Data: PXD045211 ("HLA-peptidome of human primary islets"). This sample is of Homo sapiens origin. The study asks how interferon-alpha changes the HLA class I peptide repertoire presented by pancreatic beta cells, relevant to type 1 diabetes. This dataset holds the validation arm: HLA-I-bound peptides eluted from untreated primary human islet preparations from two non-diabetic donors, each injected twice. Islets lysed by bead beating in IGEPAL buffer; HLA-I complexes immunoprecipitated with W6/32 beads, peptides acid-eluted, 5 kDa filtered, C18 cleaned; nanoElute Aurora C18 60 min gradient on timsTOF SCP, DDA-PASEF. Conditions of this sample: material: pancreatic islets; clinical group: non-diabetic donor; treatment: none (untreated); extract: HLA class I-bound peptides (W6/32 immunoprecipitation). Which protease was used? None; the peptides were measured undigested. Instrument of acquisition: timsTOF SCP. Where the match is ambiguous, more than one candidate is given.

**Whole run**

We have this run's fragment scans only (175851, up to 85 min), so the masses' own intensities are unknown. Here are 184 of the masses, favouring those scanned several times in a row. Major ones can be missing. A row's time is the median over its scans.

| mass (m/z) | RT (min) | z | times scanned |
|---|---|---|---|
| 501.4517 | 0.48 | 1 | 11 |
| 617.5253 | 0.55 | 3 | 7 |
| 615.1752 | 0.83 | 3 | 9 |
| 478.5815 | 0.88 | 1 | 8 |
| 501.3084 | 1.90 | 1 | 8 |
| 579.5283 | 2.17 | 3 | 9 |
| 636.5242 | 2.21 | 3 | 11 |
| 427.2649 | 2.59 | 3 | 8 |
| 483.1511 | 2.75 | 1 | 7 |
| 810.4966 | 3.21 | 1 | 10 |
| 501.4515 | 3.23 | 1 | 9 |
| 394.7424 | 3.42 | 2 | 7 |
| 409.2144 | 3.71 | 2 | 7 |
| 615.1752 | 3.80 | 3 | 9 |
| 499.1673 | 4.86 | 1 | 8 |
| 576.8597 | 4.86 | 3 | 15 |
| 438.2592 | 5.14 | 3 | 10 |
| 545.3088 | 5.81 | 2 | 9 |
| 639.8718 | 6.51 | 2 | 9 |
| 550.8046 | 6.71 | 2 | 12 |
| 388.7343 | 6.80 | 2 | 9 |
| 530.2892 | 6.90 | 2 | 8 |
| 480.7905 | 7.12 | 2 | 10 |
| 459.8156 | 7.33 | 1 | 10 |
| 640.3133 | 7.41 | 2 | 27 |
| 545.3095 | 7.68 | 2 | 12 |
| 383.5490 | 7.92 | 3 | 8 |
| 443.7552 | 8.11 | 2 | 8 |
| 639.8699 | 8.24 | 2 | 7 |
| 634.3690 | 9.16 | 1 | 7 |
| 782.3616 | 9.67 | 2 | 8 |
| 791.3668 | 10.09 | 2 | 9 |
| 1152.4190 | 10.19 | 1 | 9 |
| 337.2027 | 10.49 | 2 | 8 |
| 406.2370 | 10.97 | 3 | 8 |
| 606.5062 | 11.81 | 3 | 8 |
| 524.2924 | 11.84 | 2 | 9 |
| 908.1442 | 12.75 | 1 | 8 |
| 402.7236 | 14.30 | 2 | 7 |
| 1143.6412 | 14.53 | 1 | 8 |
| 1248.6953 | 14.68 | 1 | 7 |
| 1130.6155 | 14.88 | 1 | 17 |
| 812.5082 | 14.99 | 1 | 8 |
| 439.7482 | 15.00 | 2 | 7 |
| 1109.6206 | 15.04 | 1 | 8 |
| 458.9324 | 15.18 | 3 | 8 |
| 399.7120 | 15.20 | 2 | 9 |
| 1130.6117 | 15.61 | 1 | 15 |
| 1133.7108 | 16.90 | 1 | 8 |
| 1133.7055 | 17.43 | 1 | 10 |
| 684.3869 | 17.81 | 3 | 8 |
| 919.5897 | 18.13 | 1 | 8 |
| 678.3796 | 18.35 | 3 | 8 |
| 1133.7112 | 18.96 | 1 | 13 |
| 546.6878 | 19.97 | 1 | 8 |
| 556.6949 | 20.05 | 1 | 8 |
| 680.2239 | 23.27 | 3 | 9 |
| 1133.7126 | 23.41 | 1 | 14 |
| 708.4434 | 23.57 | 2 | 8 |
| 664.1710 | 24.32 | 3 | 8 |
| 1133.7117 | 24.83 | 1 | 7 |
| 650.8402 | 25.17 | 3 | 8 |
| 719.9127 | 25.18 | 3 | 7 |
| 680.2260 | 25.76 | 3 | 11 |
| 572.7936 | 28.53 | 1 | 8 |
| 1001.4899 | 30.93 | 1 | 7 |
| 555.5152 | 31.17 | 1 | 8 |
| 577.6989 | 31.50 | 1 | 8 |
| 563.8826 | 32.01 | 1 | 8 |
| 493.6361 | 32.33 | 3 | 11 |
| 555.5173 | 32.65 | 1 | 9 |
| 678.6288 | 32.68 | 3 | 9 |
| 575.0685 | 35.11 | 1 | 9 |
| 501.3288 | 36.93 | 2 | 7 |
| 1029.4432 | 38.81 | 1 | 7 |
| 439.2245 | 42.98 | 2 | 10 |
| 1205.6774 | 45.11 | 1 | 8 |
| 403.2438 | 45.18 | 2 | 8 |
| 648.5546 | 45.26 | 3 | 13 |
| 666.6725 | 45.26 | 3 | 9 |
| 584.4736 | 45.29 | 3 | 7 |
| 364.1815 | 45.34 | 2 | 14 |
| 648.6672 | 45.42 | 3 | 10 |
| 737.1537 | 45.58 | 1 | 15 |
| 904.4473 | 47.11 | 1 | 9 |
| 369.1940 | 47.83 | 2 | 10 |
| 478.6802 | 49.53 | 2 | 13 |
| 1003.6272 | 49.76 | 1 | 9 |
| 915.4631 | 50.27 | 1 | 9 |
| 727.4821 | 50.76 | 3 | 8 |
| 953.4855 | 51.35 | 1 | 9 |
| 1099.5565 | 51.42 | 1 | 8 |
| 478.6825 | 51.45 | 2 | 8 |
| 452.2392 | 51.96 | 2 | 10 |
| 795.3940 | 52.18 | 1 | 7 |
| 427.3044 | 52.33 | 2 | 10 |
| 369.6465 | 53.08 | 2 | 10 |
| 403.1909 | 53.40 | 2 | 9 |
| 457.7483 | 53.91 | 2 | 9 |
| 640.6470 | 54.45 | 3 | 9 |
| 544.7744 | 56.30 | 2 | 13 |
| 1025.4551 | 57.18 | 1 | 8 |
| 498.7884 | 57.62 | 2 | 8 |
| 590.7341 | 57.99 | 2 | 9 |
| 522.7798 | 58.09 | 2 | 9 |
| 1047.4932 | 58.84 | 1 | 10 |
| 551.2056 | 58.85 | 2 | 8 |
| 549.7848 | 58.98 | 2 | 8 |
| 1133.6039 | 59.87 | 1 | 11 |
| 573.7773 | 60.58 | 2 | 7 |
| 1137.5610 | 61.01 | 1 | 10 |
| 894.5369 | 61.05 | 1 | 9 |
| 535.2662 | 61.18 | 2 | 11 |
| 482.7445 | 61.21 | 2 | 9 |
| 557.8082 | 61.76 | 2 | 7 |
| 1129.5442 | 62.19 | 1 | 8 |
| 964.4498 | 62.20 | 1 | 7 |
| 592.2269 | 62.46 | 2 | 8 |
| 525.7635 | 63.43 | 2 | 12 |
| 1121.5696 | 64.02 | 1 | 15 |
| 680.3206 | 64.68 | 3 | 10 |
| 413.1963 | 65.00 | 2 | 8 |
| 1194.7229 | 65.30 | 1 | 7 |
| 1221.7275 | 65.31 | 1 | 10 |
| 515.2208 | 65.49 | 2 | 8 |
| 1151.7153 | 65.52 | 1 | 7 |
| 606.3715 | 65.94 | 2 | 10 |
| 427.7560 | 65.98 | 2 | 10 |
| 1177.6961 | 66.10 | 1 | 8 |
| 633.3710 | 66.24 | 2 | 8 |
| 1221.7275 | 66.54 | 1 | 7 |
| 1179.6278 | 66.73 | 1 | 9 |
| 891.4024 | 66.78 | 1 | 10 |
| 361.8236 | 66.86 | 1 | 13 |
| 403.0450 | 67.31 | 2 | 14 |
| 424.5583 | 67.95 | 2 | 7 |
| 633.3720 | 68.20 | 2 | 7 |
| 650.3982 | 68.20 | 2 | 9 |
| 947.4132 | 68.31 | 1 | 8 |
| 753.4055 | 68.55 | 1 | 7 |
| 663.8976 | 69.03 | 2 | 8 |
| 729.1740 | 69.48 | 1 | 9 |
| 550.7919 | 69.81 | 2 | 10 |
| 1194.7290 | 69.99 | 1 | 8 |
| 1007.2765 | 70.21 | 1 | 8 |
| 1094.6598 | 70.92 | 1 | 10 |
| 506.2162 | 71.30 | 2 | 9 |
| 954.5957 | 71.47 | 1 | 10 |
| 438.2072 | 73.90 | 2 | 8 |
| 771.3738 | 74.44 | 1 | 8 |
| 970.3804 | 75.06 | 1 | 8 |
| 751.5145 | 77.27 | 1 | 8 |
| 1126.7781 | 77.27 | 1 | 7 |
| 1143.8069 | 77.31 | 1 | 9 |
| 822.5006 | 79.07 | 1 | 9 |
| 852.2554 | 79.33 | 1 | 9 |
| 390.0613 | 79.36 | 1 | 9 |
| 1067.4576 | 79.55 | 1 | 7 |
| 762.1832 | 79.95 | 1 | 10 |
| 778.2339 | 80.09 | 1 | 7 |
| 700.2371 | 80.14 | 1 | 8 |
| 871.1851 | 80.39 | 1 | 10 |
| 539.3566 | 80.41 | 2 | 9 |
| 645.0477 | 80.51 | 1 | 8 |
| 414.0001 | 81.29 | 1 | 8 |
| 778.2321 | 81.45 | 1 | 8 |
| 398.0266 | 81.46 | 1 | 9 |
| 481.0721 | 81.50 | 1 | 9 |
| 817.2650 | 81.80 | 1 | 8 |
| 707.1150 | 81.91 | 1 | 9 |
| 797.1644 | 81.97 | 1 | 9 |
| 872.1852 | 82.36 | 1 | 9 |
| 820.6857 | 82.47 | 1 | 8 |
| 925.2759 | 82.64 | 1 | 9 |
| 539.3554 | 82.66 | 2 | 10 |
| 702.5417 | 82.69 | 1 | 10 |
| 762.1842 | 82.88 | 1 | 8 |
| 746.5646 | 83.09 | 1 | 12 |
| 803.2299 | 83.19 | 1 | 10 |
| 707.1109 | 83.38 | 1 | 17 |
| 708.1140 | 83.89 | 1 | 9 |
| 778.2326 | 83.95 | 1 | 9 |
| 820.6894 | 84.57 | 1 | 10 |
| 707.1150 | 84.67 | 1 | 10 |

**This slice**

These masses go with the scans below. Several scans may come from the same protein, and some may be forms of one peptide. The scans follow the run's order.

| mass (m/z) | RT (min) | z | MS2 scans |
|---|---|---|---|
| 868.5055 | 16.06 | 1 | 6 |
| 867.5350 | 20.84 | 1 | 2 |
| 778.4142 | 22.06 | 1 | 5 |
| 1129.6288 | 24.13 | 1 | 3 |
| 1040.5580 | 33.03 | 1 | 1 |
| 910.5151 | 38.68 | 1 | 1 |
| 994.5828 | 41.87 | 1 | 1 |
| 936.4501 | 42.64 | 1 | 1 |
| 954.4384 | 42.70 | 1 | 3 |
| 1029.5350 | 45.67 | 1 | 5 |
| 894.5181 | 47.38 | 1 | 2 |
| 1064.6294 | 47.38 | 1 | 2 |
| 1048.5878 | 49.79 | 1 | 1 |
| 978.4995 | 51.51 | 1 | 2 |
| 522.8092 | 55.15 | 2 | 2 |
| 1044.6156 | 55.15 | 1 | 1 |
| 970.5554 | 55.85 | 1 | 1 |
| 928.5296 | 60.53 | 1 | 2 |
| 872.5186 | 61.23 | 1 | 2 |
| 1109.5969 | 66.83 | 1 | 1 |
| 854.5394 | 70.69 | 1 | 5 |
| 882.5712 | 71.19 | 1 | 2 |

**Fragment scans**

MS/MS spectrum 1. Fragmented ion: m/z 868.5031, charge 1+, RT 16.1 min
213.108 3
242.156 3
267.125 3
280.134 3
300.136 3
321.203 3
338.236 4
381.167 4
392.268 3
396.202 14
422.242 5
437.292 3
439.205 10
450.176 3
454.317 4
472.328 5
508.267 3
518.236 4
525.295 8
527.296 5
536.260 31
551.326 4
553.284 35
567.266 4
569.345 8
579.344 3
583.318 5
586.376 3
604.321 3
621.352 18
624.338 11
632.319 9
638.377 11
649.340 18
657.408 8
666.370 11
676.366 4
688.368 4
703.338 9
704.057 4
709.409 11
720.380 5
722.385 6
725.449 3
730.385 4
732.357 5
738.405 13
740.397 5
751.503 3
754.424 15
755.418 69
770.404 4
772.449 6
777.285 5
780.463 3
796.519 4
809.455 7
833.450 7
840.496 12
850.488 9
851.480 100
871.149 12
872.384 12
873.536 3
Matched peaks:
ion	m/z
NAN internal	300.136
y4-H2O	454.317
y4	472.328
a5	525.295
b5-NH3	536.260
b5	553.284
y5-NH3	569.345
y5	586.376
a6	638.377
b6-NH3	649.340
y6	657.408
b6	666.370
b7-NH3	720.380
y7-NH3	754.424
precursor-H2O	850.488
precursor-NH3	851.480
Top hit: PNANRIAL
Reliability: good, 95%

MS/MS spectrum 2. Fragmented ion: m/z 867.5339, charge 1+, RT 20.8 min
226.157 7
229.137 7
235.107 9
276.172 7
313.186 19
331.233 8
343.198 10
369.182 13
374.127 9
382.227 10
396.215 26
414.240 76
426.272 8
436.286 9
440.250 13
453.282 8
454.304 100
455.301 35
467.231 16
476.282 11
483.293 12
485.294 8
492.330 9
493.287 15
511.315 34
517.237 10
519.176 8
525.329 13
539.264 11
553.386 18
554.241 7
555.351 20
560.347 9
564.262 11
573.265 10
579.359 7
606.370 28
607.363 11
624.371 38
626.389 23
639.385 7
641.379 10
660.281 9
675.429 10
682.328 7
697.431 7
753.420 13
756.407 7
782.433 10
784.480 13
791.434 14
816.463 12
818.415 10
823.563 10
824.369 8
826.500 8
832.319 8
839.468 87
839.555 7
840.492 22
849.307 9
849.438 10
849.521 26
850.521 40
Matched peaks:
ion	m/z
y2-H2O	226.157
b4	313.186
VAAT internal	343.198
b5-H2O	396.215
b5	414.240
y4-H2O	436.286
y4	454.304
y4 iso1	455.301
b6-H2O	493.287
y5	555.351
b7-H2O	606.370
b7-H2O iso1	607.363
b7	624.371
y6	626.389
y7	697.431
precursor-H2O	849.521
precursor-NH3	850.521
Top hit: AVAATPIPK
Reliability: firm, 99%

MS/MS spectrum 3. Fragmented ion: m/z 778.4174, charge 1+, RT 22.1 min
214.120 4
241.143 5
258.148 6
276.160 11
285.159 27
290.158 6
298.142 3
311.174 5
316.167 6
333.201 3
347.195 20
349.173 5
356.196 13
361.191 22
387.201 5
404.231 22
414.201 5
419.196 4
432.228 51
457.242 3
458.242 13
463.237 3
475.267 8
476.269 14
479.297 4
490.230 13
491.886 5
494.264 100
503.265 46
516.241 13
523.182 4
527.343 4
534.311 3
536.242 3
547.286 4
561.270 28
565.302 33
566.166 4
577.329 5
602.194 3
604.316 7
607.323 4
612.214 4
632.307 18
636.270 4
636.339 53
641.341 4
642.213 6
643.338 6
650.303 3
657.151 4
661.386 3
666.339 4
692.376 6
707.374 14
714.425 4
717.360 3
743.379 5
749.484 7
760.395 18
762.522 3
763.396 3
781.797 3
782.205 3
Matched peaks:
ion	m/z
b3	214.120
y2-H2O	258.148
y2	276.160
b4	285.159
y3	347.195
AAAF internal	361.191
a5	404.231
AFAE internal	419.196
b5	432.228
a6	475.267
y4	494.264
b6	503.265
y5-H2O	547.286
y5	565.302
a7	604.316
b7	632.307
y6	636.339
y7	707.374
Top hit: AAAAFAEK
Reliability: firm, 99%

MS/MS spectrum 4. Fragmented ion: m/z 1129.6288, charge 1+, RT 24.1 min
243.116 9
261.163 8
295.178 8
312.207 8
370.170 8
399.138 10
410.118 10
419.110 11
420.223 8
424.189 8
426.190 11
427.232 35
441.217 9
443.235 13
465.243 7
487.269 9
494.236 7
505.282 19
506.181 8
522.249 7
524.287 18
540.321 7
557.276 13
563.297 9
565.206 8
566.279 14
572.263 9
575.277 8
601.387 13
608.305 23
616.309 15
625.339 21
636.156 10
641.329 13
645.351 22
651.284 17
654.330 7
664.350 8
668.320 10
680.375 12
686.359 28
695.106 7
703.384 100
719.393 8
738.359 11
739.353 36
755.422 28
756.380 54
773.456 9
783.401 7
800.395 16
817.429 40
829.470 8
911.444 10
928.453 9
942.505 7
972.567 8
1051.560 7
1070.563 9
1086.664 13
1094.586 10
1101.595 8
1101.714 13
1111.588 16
Matched peaks:
ion	m/z
y2	261.163
b4	427.232
QNPT internal	441.217
PTMI internal	443.235
y4-H2O	487.269
y4	505.282
b5	524.287
PTMIN internal	557.276
b6-NH3	608.305
b6	625.339
y6-NH3	686.359
y6	703.384
b7-H2O	738.359
b7-NH3	739.353
b7	756.380
y7-NH3	800.395
y7	817.429
y8-NH3	928.453
precursor-H2O	1111.588
Top hit: AIQNPTMINK
Reliability: good, 90%

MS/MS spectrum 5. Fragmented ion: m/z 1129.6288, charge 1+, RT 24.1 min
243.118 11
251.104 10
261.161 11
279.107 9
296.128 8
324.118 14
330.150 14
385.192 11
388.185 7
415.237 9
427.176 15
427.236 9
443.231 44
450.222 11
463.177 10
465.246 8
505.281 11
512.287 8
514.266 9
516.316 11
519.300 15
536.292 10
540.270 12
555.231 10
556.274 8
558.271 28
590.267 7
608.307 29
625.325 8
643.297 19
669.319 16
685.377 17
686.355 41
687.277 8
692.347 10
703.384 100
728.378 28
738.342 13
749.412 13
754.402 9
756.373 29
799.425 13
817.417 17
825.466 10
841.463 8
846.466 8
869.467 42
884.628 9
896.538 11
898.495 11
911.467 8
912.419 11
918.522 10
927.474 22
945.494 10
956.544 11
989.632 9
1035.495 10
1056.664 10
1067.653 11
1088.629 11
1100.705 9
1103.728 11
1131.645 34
Same precursor as scan 4 and at about the same time. The peaks in common include scan 4's b4, b6, b7, y2, y4, y6 and y7.
Matched peaks:
ion	m/z
y2	261.161
PTM internal	330.150
b4	427.236
PTMI internal	443.231
y4	505.281
b6-NH3	608.307
b6	625.325
y6-H2O	685.377
y6-NH3	686.355
y6	703.384
a7	728.378
b7-H2O	738.342
b7	756.373
y7-H2O	799.425
y7	817.417
a8	841.463
b8	869.467
y8-H2O	927.474
y8	945.494
Top hit: AIQNPTMINK
Reliability: good, 90%

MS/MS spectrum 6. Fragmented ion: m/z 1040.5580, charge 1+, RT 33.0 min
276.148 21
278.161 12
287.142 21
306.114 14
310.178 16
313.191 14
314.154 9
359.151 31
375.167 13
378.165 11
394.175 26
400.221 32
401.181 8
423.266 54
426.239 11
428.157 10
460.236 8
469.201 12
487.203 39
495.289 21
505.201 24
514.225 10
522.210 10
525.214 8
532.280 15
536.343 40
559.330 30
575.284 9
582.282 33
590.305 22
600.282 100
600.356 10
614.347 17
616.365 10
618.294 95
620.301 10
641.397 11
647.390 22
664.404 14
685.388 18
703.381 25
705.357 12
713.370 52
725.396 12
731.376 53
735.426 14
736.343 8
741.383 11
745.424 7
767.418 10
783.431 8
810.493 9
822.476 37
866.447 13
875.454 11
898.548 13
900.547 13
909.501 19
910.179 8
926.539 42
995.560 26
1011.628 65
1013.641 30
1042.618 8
Matched peaks:
ion	m/z
b3	306.114
y2	310.178
AQL internal	313.191
SAQL internal	400.221
y3	423.266
b5-H2O	487.203
b5	505.201
y4	536.343
a6	590.305
b6-H2O	600.282
b6	618.294
y5-NH3	647.390
y5	664.404
a7	703.381
b7-H2O	713.370
b7	731.376
y6	735.426
y7	822.476
Top hit: SMSAQLLYK
Reliability: firm, 99%

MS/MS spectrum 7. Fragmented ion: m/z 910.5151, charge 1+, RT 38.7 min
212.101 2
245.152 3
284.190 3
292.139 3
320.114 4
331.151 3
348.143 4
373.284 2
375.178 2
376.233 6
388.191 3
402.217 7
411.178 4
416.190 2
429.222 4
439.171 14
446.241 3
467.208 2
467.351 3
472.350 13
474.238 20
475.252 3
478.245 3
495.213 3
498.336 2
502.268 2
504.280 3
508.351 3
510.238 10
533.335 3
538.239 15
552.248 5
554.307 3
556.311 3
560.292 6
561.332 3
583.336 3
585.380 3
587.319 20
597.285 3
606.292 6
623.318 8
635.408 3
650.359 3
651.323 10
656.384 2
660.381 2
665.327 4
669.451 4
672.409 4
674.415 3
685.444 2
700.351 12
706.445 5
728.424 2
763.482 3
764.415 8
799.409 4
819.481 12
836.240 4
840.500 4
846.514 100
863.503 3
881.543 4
Matched peaks:
ion	m/z
b3-CH4SO	212.101
y3	373.284
a4	411.178
b4	439.171
y4	472.350
b5-CH4SO	474.238
a5	510.238
b5	538.239
b6-CH4SO	587.319
y5	635.408
b6	651.323
y6	706.445
y7	763.482
b7	764.415
precursor-CH4SO	846.514
Top hit: M[+15.9949]GAYVLLK
Reliability: firm, 99%

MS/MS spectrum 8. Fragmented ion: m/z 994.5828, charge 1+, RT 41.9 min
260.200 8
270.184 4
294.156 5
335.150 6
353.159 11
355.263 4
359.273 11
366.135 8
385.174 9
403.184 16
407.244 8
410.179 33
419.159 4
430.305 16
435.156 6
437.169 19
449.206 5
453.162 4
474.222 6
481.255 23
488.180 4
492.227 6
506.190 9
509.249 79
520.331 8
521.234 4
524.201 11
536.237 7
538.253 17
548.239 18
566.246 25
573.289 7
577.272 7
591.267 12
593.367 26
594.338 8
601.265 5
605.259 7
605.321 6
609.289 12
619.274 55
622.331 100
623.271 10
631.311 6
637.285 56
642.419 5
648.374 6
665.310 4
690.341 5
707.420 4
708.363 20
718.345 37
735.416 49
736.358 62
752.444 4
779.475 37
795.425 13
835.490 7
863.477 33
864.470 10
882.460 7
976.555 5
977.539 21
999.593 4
Matched peaks:
ion	m/z
GVI internal	270.184
HGV internal	294.156
b3	353.159
HGVI internal	407.244
b4	410.179
a5	481.255
b5-NH3	492.227
b5	509.249
a6	594.338
b6	622.331
y6	642.419
a7	707.420
b7	735.416
y7	779.475
a8	835.490
b8	863.477
b8 iso1	864.470
precursor-H2O	976.555
precursor-NH3	977.539
Top hit: SQHGVIIQL
Reliability: firm, 99%

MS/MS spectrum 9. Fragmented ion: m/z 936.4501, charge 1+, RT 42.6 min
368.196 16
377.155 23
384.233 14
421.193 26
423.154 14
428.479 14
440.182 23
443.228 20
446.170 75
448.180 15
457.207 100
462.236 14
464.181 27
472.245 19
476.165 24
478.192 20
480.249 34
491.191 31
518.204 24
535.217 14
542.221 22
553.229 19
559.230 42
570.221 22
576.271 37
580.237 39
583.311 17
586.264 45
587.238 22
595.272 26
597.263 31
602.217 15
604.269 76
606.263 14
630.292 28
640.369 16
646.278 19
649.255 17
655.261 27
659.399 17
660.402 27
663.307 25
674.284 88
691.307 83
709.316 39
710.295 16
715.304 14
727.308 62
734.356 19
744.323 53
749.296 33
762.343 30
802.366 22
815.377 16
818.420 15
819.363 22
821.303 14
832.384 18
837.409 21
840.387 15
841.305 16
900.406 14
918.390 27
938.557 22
Matched peaks:
ion	m/z
b4-NH3	440.182
b4	457.207
y5-H2O	462.236
NDFS internal	464.181
y5	480.249
a5	576.271
b5-H2O	586.264
y6	595.272
b5	604.269
a6	663.307
b6-NH3	674.284
b6	691.307
y7	709.316
a7	734.356
b7-H2O	744.323
b7	762.343
b8	819.363
Top hit: NINDFSAGV
Reliability: firm, 99%

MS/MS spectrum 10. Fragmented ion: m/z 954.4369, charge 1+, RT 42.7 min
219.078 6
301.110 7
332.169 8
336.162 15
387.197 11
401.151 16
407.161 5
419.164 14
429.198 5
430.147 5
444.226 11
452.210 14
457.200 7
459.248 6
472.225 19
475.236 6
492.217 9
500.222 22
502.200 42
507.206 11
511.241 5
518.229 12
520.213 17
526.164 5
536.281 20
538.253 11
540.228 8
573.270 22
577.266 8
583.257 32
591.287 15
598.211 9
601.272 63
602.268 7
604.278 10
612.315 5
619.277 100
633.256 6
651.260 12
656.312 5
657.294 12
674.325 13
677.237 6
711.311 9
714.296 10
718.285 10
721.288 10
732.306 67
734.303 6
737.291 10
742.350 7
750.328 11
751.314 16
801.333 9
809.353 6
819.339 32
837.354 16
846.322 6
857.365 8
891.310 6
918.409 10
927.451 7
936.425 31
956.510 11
Matched peaks:
ion	m/z
MS internal	219.078
TVM internal	332.169
y3	336.162
GETV internal	387.197
b4-H2O	401.151
b4	419.164
a5	492.217
b5-H2O	502.200
b5	520.213
y5	536.281
a6	591.287
b6-H2O	601.272
b6-H2O iso1	602.268
b6	619.277
b7-H2O	732.306
b7	750.328
a8	809.353
b8-H2O	819.339
b8	837.354
precursor-H2O	936.425
Top hit: TMGETVMSV
Reliability: firm, 99%

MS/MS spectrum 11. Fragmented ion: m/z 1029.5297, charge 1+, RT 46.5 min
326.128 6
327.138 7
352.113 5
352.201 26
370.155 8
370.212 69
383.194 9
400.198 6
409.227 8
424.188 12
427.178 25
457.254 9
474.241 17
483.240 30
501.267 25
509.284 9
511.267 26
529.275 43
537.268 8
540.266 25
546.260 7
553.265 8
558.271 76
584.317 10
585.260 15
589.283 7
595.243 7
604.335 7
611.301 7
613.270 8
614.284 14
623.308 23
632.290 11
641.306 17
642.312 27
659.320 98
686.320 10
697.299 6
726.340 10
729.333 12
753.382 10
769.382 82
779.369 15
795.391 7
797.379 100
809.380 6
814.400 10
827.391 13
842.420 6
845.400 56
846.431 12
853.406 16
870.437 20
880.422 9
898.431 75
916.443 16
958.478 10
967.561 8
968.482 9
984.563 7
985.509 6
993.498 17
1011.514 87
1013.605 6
Matched peaks:
ion	m/z
GMH internal	326.128
y3-H2O	352.201
MHT internal	370.155
y3	370.212
TGMH internal	427.178
y4-H2O	483.240
b5-H2O	511.267
b5	529.275
y5-H2O	540.266
y5	558.271
y6-H2O	641.306
b6-H2O	642.312
y6	659.320
a7	769.382
b7-H2O	779.369
b7	797.379
y7-H2O	827.391
y7	845.400
a8	870.437
b8-H2O	880.422
b8	898.431
y8	958.478
precursor-H2O	1011.514
Top hit: ALWTGMHTI
Reliability: firm, 99%

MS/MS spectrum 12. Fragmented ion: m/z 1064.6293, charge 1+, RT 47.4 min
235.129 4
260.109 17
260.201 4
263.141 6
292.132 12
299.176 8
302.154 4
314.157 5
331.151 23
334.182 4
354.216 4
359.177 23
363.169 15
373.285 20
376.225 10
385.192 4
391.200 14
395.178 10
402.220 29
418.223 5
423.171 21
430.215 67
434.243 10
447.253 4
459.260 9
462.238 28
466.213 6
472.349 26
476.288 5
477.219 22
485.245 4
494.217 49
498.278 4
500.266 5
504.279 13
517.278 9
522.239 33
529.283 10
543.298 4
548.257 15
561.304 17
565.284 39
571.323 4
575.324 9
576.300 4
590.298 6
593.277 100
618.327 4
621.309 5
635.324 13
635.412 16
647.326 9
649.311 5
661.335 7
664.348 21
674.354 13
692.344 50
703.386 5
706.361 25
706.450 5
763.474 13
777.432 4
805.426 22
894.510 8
Against scan 7, this peptide measures about 154.11 Da heavier. Shared peaks include that scan's y3, y4, y5, y6 and y7. Shifted by that mass: scan 7's b4 to 593.277 (b6 here), b5 to 692.344 (b7 here), b6 to 805.426 (b8 here).
Matched peaks:
ion	m/z
MGA internal	260.109
y2	260.201
GAY internal	292.132
b3	302.154
AYV internal	334.182
b4	359.177
y3	373.285
YVL internal	376.225
GAYV internal	391.200
a5	402.220
MGAY internal	423.171
b5	430.215
y4	472.349
a6	565.284
b6	593.277
y5	635.412
a7	664.348
b7	692.344
y6	706.450
y7	763.474
a8	777.432
b8	805.426
y8	894.510
Top hit: AVMGAYVLLK
Reliability: firm, 99%

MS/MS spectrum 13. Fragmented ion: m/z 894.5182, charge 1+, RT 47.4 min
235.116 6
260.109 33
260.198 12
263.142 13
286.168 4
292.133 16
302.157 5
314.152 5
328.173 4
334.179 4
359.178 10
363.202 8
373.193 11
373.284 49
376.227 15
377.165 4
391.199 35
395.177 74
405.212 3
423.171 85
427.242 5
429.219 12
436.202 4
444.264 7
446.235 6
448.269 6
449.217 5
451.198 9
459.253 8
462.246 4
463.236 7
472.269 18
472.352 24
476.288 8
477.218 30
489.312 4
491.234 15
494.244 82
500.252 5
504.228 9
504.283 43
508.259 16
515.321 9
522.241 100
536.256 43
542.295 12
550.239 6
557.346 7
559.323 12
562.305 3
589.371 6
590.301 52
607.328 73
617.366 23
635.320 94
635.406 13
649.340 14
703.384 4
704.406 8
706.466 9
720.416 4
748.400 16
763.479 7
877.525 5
Relative to scan 7, the neutral mass is about 16.00 Da lighter. Shared peaks include that scan's y3, y4, y5 and y7. Moved by the same mass: scan 7's b4 to 423.171, b5 to 522.241, b6 to 635.320.
Matched peaks:
ion	m/z
b3	260.109
y2	260.198
GAY internal	292.133
AYV internal	334.179
y3	373.284
YVL internal	376.227
GAYV internal	391.199
a4	395.177
b4	423.171
y4	472.352
YVLL internal	489.312
a5	494.244
b5-H2O	504.228
b5	522.241
a6	607.328
b6	635.320
y5	635.406
y6	706.466
a7	720.416
b7	748.400
y7	763.479
Top hit: MGAYVLLK
Reliability: firm, 99%

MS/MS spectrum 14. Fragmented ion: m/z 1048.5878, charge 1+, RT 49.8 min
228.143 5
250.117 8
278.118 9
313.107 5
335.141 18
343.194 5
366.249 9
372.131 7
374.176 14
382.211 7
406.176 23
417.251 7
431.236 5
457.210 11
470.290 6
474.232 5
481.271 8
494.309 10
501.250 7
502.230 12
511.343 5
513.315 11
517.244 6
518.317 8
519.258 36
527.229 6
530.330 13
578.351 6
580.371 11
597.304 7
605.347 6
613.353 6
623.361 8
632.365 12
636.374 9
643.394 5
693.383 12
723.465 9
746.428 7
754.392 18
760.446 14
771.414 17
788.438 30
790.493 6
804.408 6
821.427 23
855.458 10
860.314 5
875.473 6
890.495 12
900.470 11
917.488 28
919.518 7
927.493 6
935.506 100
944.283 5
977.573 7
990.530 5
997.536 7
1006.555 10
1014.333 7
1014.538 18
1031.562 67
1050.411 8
Matched peaks:
ion	m/z
a2	250.117
b2	278.118
b3	335.141
b4	406.176
y3	417.251
b5-H2O	501.250
b5-NH3	502.230
y4-NH3	513.315
b5	519.258
y4	530.330
b6	632.365
y5	643.394
a7	760.446
b7-NH3	771.414
b7	788.438
b8-NH3	900.470
b8	917.488
precursor-NH3	1031.562
Top hit: NYGALLREL
Reliability: firm, 98%

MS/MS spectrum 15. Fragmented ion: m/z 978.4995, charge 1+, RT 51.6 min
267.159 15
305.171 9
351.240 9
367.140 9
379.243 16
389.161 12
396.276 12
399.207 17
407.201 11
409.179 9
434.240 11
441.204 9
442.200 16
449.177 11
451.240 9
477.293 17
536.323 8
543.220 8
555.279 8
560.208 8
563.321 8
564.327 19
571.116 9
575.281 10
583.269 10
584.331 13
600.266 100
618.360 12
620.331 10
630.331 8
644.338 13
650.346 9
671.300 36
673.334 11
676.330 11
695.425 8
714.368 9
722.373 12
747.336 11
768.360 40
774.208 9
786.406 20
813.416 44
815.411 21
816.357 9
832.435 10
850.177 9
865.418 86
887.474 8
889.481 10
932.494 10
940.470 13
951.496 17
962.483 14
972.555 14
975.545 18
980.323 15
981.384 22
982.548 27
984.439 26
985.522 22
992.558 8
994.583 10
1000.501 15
Matched peaks:
ion	m/z
a4	351.240
b4	379.243
b6	563.321
y5	600.266
b7	650.346
y6	671.300
y7	768.360
b8	813.416
y8	865.418
Top hit: LPPAPSSYF
Reliability: firm, 99%

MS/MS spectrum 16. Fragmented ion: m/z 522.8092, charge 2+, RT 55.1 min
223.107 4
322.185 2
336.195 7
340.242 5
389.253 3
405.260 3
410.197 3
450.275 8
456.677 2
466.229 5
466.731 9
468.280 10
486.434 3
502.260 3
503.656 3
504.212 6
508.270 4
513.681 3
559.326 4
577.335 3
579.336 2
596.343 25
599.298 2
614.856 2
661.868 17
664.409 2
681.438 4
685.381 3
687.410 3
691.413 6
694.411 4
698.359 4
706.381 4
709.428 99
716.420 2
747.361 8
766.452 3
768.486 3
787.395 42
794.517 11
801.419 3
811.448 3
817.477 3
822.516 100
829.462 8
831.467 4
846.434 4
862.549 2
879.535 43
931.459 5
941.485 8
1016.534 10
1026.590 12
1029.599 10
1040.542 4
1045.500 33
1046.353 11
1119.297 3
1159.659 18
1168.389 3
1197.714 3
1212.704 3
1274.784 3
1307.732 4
Matched peaks:
ion	m/z
y2	223.107
y3	336.195
b4-H2O	450.275
b4	468.280
y5	577.335
b5	596.343
a6	681.438
b6-H2O	691.413
PIEQLL internal	694.411
y6	706.381
b6	709.428
a7	794.517
b7	822.516
b8	879.535
Top hit: KPIEQLLGF
Reliability: firm, 99%

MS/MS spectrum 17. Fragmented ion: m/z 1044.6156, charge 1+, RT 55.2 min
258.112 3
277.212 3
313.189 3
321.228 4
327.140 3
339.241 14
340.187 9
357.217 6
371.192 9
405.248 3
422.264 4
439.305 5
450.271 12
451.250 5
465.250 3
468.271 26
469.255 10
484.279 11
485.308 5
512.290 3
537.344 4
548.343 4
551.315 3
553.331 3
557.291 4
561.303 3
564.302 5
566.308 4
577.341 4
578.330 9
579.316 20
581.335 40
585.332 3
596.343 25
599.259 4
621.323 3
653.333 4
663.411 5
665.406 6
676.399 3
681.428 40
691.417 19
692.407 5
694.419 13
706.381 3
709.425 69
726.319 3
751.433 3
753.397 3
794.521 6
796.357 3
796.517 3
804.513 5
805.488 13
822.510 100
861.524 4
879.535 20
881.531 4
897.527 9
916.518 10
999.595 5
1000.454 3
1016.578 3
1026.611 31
Same neutral mass as scan 16, at another charge and at about the same time. Recurring here: scan 16's b5, b6, b7, b8, y5 and y6.
Matched peaks:
ion	m/z
EQ internal	258.112
b3	339.241
PIE internal	340.187
IEQ internal	371.192
b4-H2O	450.271
IEQL internal	484.279
y5	577.341
b5-H2O	578.330
b5-NH3	579.316
PIEQL internal	581.335
b5	596.343
a6	681.428
b6-H2O	691.417
b6-NH3	692.407
PIEQLL internal	694.419
y6	706.381
b6	709.425
a7	794.521
b7-NH3	805.488
b7	822.510
b8-H2O	861.524
b8	879.535
y8	916.518
precursor-H2O	1026.611
Top hit: KPIEQLLGF
Reliability: firm, 99%

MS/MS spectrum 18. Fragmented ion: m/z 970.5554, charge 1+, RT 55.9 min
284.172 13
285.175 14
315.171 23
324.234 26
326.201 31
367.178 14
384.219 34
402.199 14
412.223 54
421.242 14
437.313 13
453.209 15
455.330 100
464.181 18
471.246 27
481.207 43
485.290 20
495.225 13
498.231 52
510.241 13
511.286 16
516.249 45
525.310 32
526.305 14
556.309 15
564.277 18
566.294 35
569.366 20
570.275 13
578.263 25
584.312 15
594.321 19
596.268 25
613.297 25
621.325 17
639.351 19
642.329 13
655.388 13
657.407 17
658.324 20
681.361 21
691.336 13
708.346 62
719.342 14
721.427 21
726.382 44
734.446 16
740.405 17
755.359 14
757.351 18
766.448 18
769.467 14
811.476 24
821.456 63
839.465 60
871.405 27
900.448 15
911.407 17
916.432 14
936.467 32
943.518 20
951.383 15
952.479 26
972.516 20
Matched peaks:
ion	m/z
b3	315.171
PLL internal	324.234
b4	402.199
SNPL internal	412.223
y4-H2O	437.313
y4	455.330
b5-H2O	498.231
b5	516.249
y5	569.366
b6-NH3	596.268
b6	613.297
b7	726.382
a8	811.476
b8-H2O	821.456
b8	839.465
Top hit: SQVSNPLLI
Reliability: firm, 99%

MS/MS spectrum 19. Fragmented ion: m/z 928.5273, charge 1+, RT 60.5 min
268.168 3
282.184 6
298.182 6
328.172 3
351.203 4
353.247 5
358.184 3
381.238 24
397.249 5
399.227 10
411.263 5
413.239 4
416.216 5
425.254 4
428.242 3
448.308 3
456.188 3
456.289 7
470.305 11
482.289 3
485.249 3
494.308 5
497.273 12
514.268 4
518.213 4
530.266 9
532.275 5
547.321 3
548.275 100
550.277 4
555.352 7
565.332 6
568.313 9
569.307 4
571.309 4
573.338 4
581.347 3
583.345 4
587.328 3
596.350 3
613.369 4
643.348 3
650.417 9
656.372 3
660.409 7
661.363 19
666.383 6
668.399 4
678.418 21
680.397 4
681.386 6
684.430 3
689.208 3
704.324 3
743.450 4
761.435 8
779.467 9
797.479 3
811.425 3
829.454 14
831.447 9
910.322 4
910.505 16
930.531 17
Matched peaks:
ion	m/z
b3	268.168
PAL internal	282.184
b4	381.238
PSLT internal	399.227
LPSL internal	411.263
y5-H2O	530.266
b6-H2O	547.321
y5	548.275
b6	565.332
y6-H2O	643.348
a7	650.417
b7-H2O	660.409
y6	661.363
b7	678.418
b8-H2O	761.435
b8	779.467
y8-H2O	811.425
y8	829.454
precursor-H2O	910.505
Top hit: VPALPSLTM
Reliability: firm, 99%

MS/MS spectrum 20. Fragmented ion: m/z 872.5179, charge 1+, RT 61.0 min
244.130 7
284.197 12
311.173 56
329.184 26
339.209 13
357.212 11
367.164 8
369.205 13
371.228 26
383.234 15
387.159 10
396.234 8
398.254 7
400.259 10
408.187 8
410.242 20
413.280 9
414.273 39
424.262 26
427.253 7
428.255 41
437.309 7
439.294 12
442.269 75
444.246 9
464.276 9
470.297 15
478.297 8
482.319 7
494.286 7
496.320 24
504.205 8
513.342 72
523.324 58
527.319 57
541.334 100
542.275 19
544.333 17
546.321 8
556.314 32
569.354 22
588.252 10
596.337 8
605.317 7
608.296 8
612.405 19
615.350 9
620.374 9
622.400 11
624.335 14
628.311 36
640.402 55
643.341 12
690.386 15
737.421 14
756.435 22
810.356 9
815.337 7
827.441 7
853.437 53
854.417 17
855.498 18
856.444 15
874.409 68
Matched peaks:
ion	m/z
ALV internal	284.197
b4-H2O	311.173
b4	329.184
SALV internal	371.228
a5	414.273
b5-H2O	424.262
LVVD internal	427.253
b5	442.269
a6	513.342
b6-H2O	523.324
b6	541.334
y5	544.333
a7	612.405
b7-H2O	622.400
b7	640.402
b8-H2O	737.421
precursor-NH3	855.498
Top hit: GLSALVVDV
Reliability: firm, 98%

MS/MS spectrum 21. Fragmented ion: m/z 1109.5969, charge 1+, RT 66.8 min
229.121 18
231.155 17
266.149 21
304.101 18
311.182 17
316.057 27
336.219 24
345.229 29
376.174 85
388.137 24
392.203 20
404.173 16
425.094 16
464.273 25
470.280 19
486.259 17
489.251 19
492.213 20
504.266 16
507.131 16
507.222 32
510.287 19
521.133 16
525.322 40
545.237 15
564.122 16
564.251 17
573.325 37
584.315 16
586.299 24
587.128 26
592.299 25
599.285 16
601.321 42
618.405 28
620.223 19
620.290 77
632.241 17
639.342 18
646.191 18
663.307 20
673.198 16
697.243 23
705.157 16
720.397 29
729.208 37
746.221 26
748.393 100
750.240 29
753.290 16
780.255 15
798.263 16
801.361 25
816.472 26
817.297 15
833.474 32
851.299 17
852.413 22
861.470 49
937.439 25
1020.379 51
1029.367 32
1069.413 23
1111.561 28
Matched peaks:
ion	m/z
a3	345.229
b4	470.280
a5	573.325
b5-NH3	584.315
b5	601.321
a6	720.397
b6	748.393
a7	833.474
b7	861.470
Top hit: KLMPMFIMV
Reliability: good, 85%

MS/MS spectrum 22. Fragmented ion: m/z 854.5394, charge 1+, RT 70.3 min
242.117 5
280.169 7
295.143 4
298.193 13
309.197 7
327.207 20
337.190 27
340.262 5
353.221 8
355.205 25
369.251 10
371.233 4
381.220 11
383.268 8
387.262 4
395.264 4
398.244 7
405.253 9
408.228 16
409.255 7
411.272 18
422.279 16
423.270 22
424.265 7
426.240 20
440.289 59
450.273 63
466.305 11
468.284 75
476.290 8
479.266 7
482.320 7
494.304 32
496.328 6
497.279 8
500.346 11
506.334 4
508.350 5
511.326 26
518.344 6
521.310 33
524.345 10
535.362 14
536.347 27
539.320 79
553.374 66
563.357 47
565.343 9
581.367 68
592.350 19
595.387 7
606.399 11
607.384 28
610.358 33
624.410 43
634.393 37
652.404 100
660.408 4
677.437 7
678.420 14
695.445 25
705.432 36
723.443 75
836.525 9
Matched peaks:
ion	m/z
b3	242.117
b4-H2O	337.190
LLL internal	340.262
y4-H2O	369.251
y4	387.262
a5	440.289
b5-H2O	450.273
b5	468.284
y5	500.346
PSLLL internal	524.345
a6	553.374
b6-H2O	563.357
b6	581.367
PSLLLA internal	595.387
a7	624.410
b7-H2O	634.393
b7	652.404
a8	695.445
b8-H2O	705.432
b8	723.443
precursor-H2O	836.525
Top hit: GPSLLLAAL
Reliability: fair, 80%
Other candidates: GSIPLALAL (speculative, 15%)
More than one peptide fits the precursor and some of the fragments.

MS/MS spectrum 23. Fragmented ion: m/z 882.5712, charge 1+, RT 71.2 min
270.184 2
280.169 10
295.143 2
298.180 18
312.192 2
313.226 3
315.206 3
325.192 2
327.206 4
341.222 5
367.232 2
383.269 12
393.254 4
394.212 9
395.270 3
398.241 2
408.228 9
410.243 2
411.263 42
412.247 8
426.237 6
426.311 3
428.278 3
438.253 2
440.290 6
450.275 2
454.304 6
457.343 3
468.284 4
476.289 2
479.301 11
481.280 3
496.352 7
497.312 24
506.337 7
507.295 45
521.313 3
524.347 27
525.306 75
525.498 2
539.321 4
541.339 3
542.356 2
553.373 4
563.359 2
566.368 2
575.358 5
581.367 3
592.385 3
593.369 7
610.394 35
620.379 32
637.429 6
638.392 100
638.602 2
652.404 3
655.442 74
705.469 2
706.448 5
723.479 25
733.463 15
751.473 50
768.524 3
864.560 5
Matched peaks:
ion	m/z
PTV-H2O internal	280.169
PTV internal	298.180
IPT internal	312.192
b4	325.192
a5	398.241
b5-H2O	408.228
IPTV internal	411.263
b5	426.237
y4	457.343
a6	497.312
b6-H2O	507.295
PTVLL internal	524.347
b6	525.306
a7	610.394
b7-H2O	620.379
y6-H2O	637.429
b7	638.392
y6	655.442
a8	723.479
b8-H2O	733.463
b8	751.473
y7	768.524
precursor-H2O	864.560
Top hit: GGIPTVLLI
Reliability: firm, 98%

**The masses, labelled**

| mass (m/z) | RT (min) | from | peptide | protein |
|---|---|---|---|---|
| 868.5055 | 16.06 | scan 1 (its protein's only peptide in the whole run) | PNANRIAL | LGALS3 (rests on one peptide) |
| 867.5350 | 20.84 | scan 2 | AVAATPIPK | CTSC |
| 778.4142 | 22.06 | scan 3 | AAAAFAEK | PRELID3B |
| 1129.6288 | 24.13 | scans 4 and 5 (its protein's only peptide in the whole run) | AIQNPTMINK | SP2 (rests on one peptide) |
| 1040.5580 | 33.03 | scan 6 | SMSAQLLYK | ANKFY1 |
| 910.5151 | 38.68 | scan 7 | M[+15.9949]GAYVLLK | SEC11C |
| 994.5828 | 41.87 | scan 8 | SQHGVIIQL | ANKFY1 |
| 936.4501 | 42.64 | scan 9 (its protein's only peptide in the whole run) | NINDFSAGV | GLUL (rests on one peptide) |
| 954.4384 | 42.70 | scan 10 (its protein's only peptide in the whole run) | TMGETVMSV | TRNAU1AP (rests on one peptide) |
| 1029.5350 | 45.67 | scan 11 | ALWTGMHTI | ANKFY1 |
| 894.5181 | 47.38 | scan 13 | MGAYVLLK | SEC11C |
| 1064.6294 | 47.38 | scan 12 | AVMGAYVLLK | SEC11C |
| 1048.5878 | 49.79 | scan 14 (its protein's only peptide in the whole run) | NYGALLREL | RAMP1 (rests on one peptide) |
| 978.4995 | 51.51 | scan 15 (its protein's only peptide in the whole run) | LPPAPSSYF | NFIB (rests on one peptide) |
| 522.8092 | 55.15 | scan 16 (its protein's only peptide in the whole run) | KPIEQLLGF | ANAPC16 (rests on one peptide) |
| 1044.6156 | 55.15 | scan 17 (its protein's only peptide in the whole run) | KPIEQLLGF | ANAPC16 (rests on one peptide) |
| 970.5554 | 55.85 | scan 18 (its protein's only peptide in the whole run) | SQVSNPLLI | TMCO6 (rests on one peptide) |
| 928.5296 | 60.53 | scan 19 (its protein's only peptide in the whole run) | VPALPSLTM | RAF1 (rests on one peptide) |
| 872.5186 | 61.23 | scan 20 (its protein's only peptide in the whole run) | GLSALVVDV | TYMP (rests on one peptide) |
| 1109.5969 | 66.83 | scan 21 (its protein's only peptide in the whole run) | KLMPMFIMV | SLC5A1 (rests on one peptide) |
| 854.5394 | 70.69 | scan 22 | GPSLLLAAL (uncertain) | CTSC, if the peptide is right |
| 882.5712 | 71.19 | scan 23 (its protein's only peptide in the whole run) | GGIPTVLLI | TMEM63A (rests on one peptide) |

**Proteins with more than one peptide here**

- Scans 6, 8 and 11: 3 peptides of Rabankyrin-5 (ANKFY1, Q9P2R3). These scans cover residues 204-212, 596-604 and 813-821 of its 1169 residues.
- Scans 7, 12 and 13: 2 peptides of Signal peptidase complex catalytic subunit SEC11C (SEC11C, Q9BY50). These scans cover residues 180-189 of its 192 residues.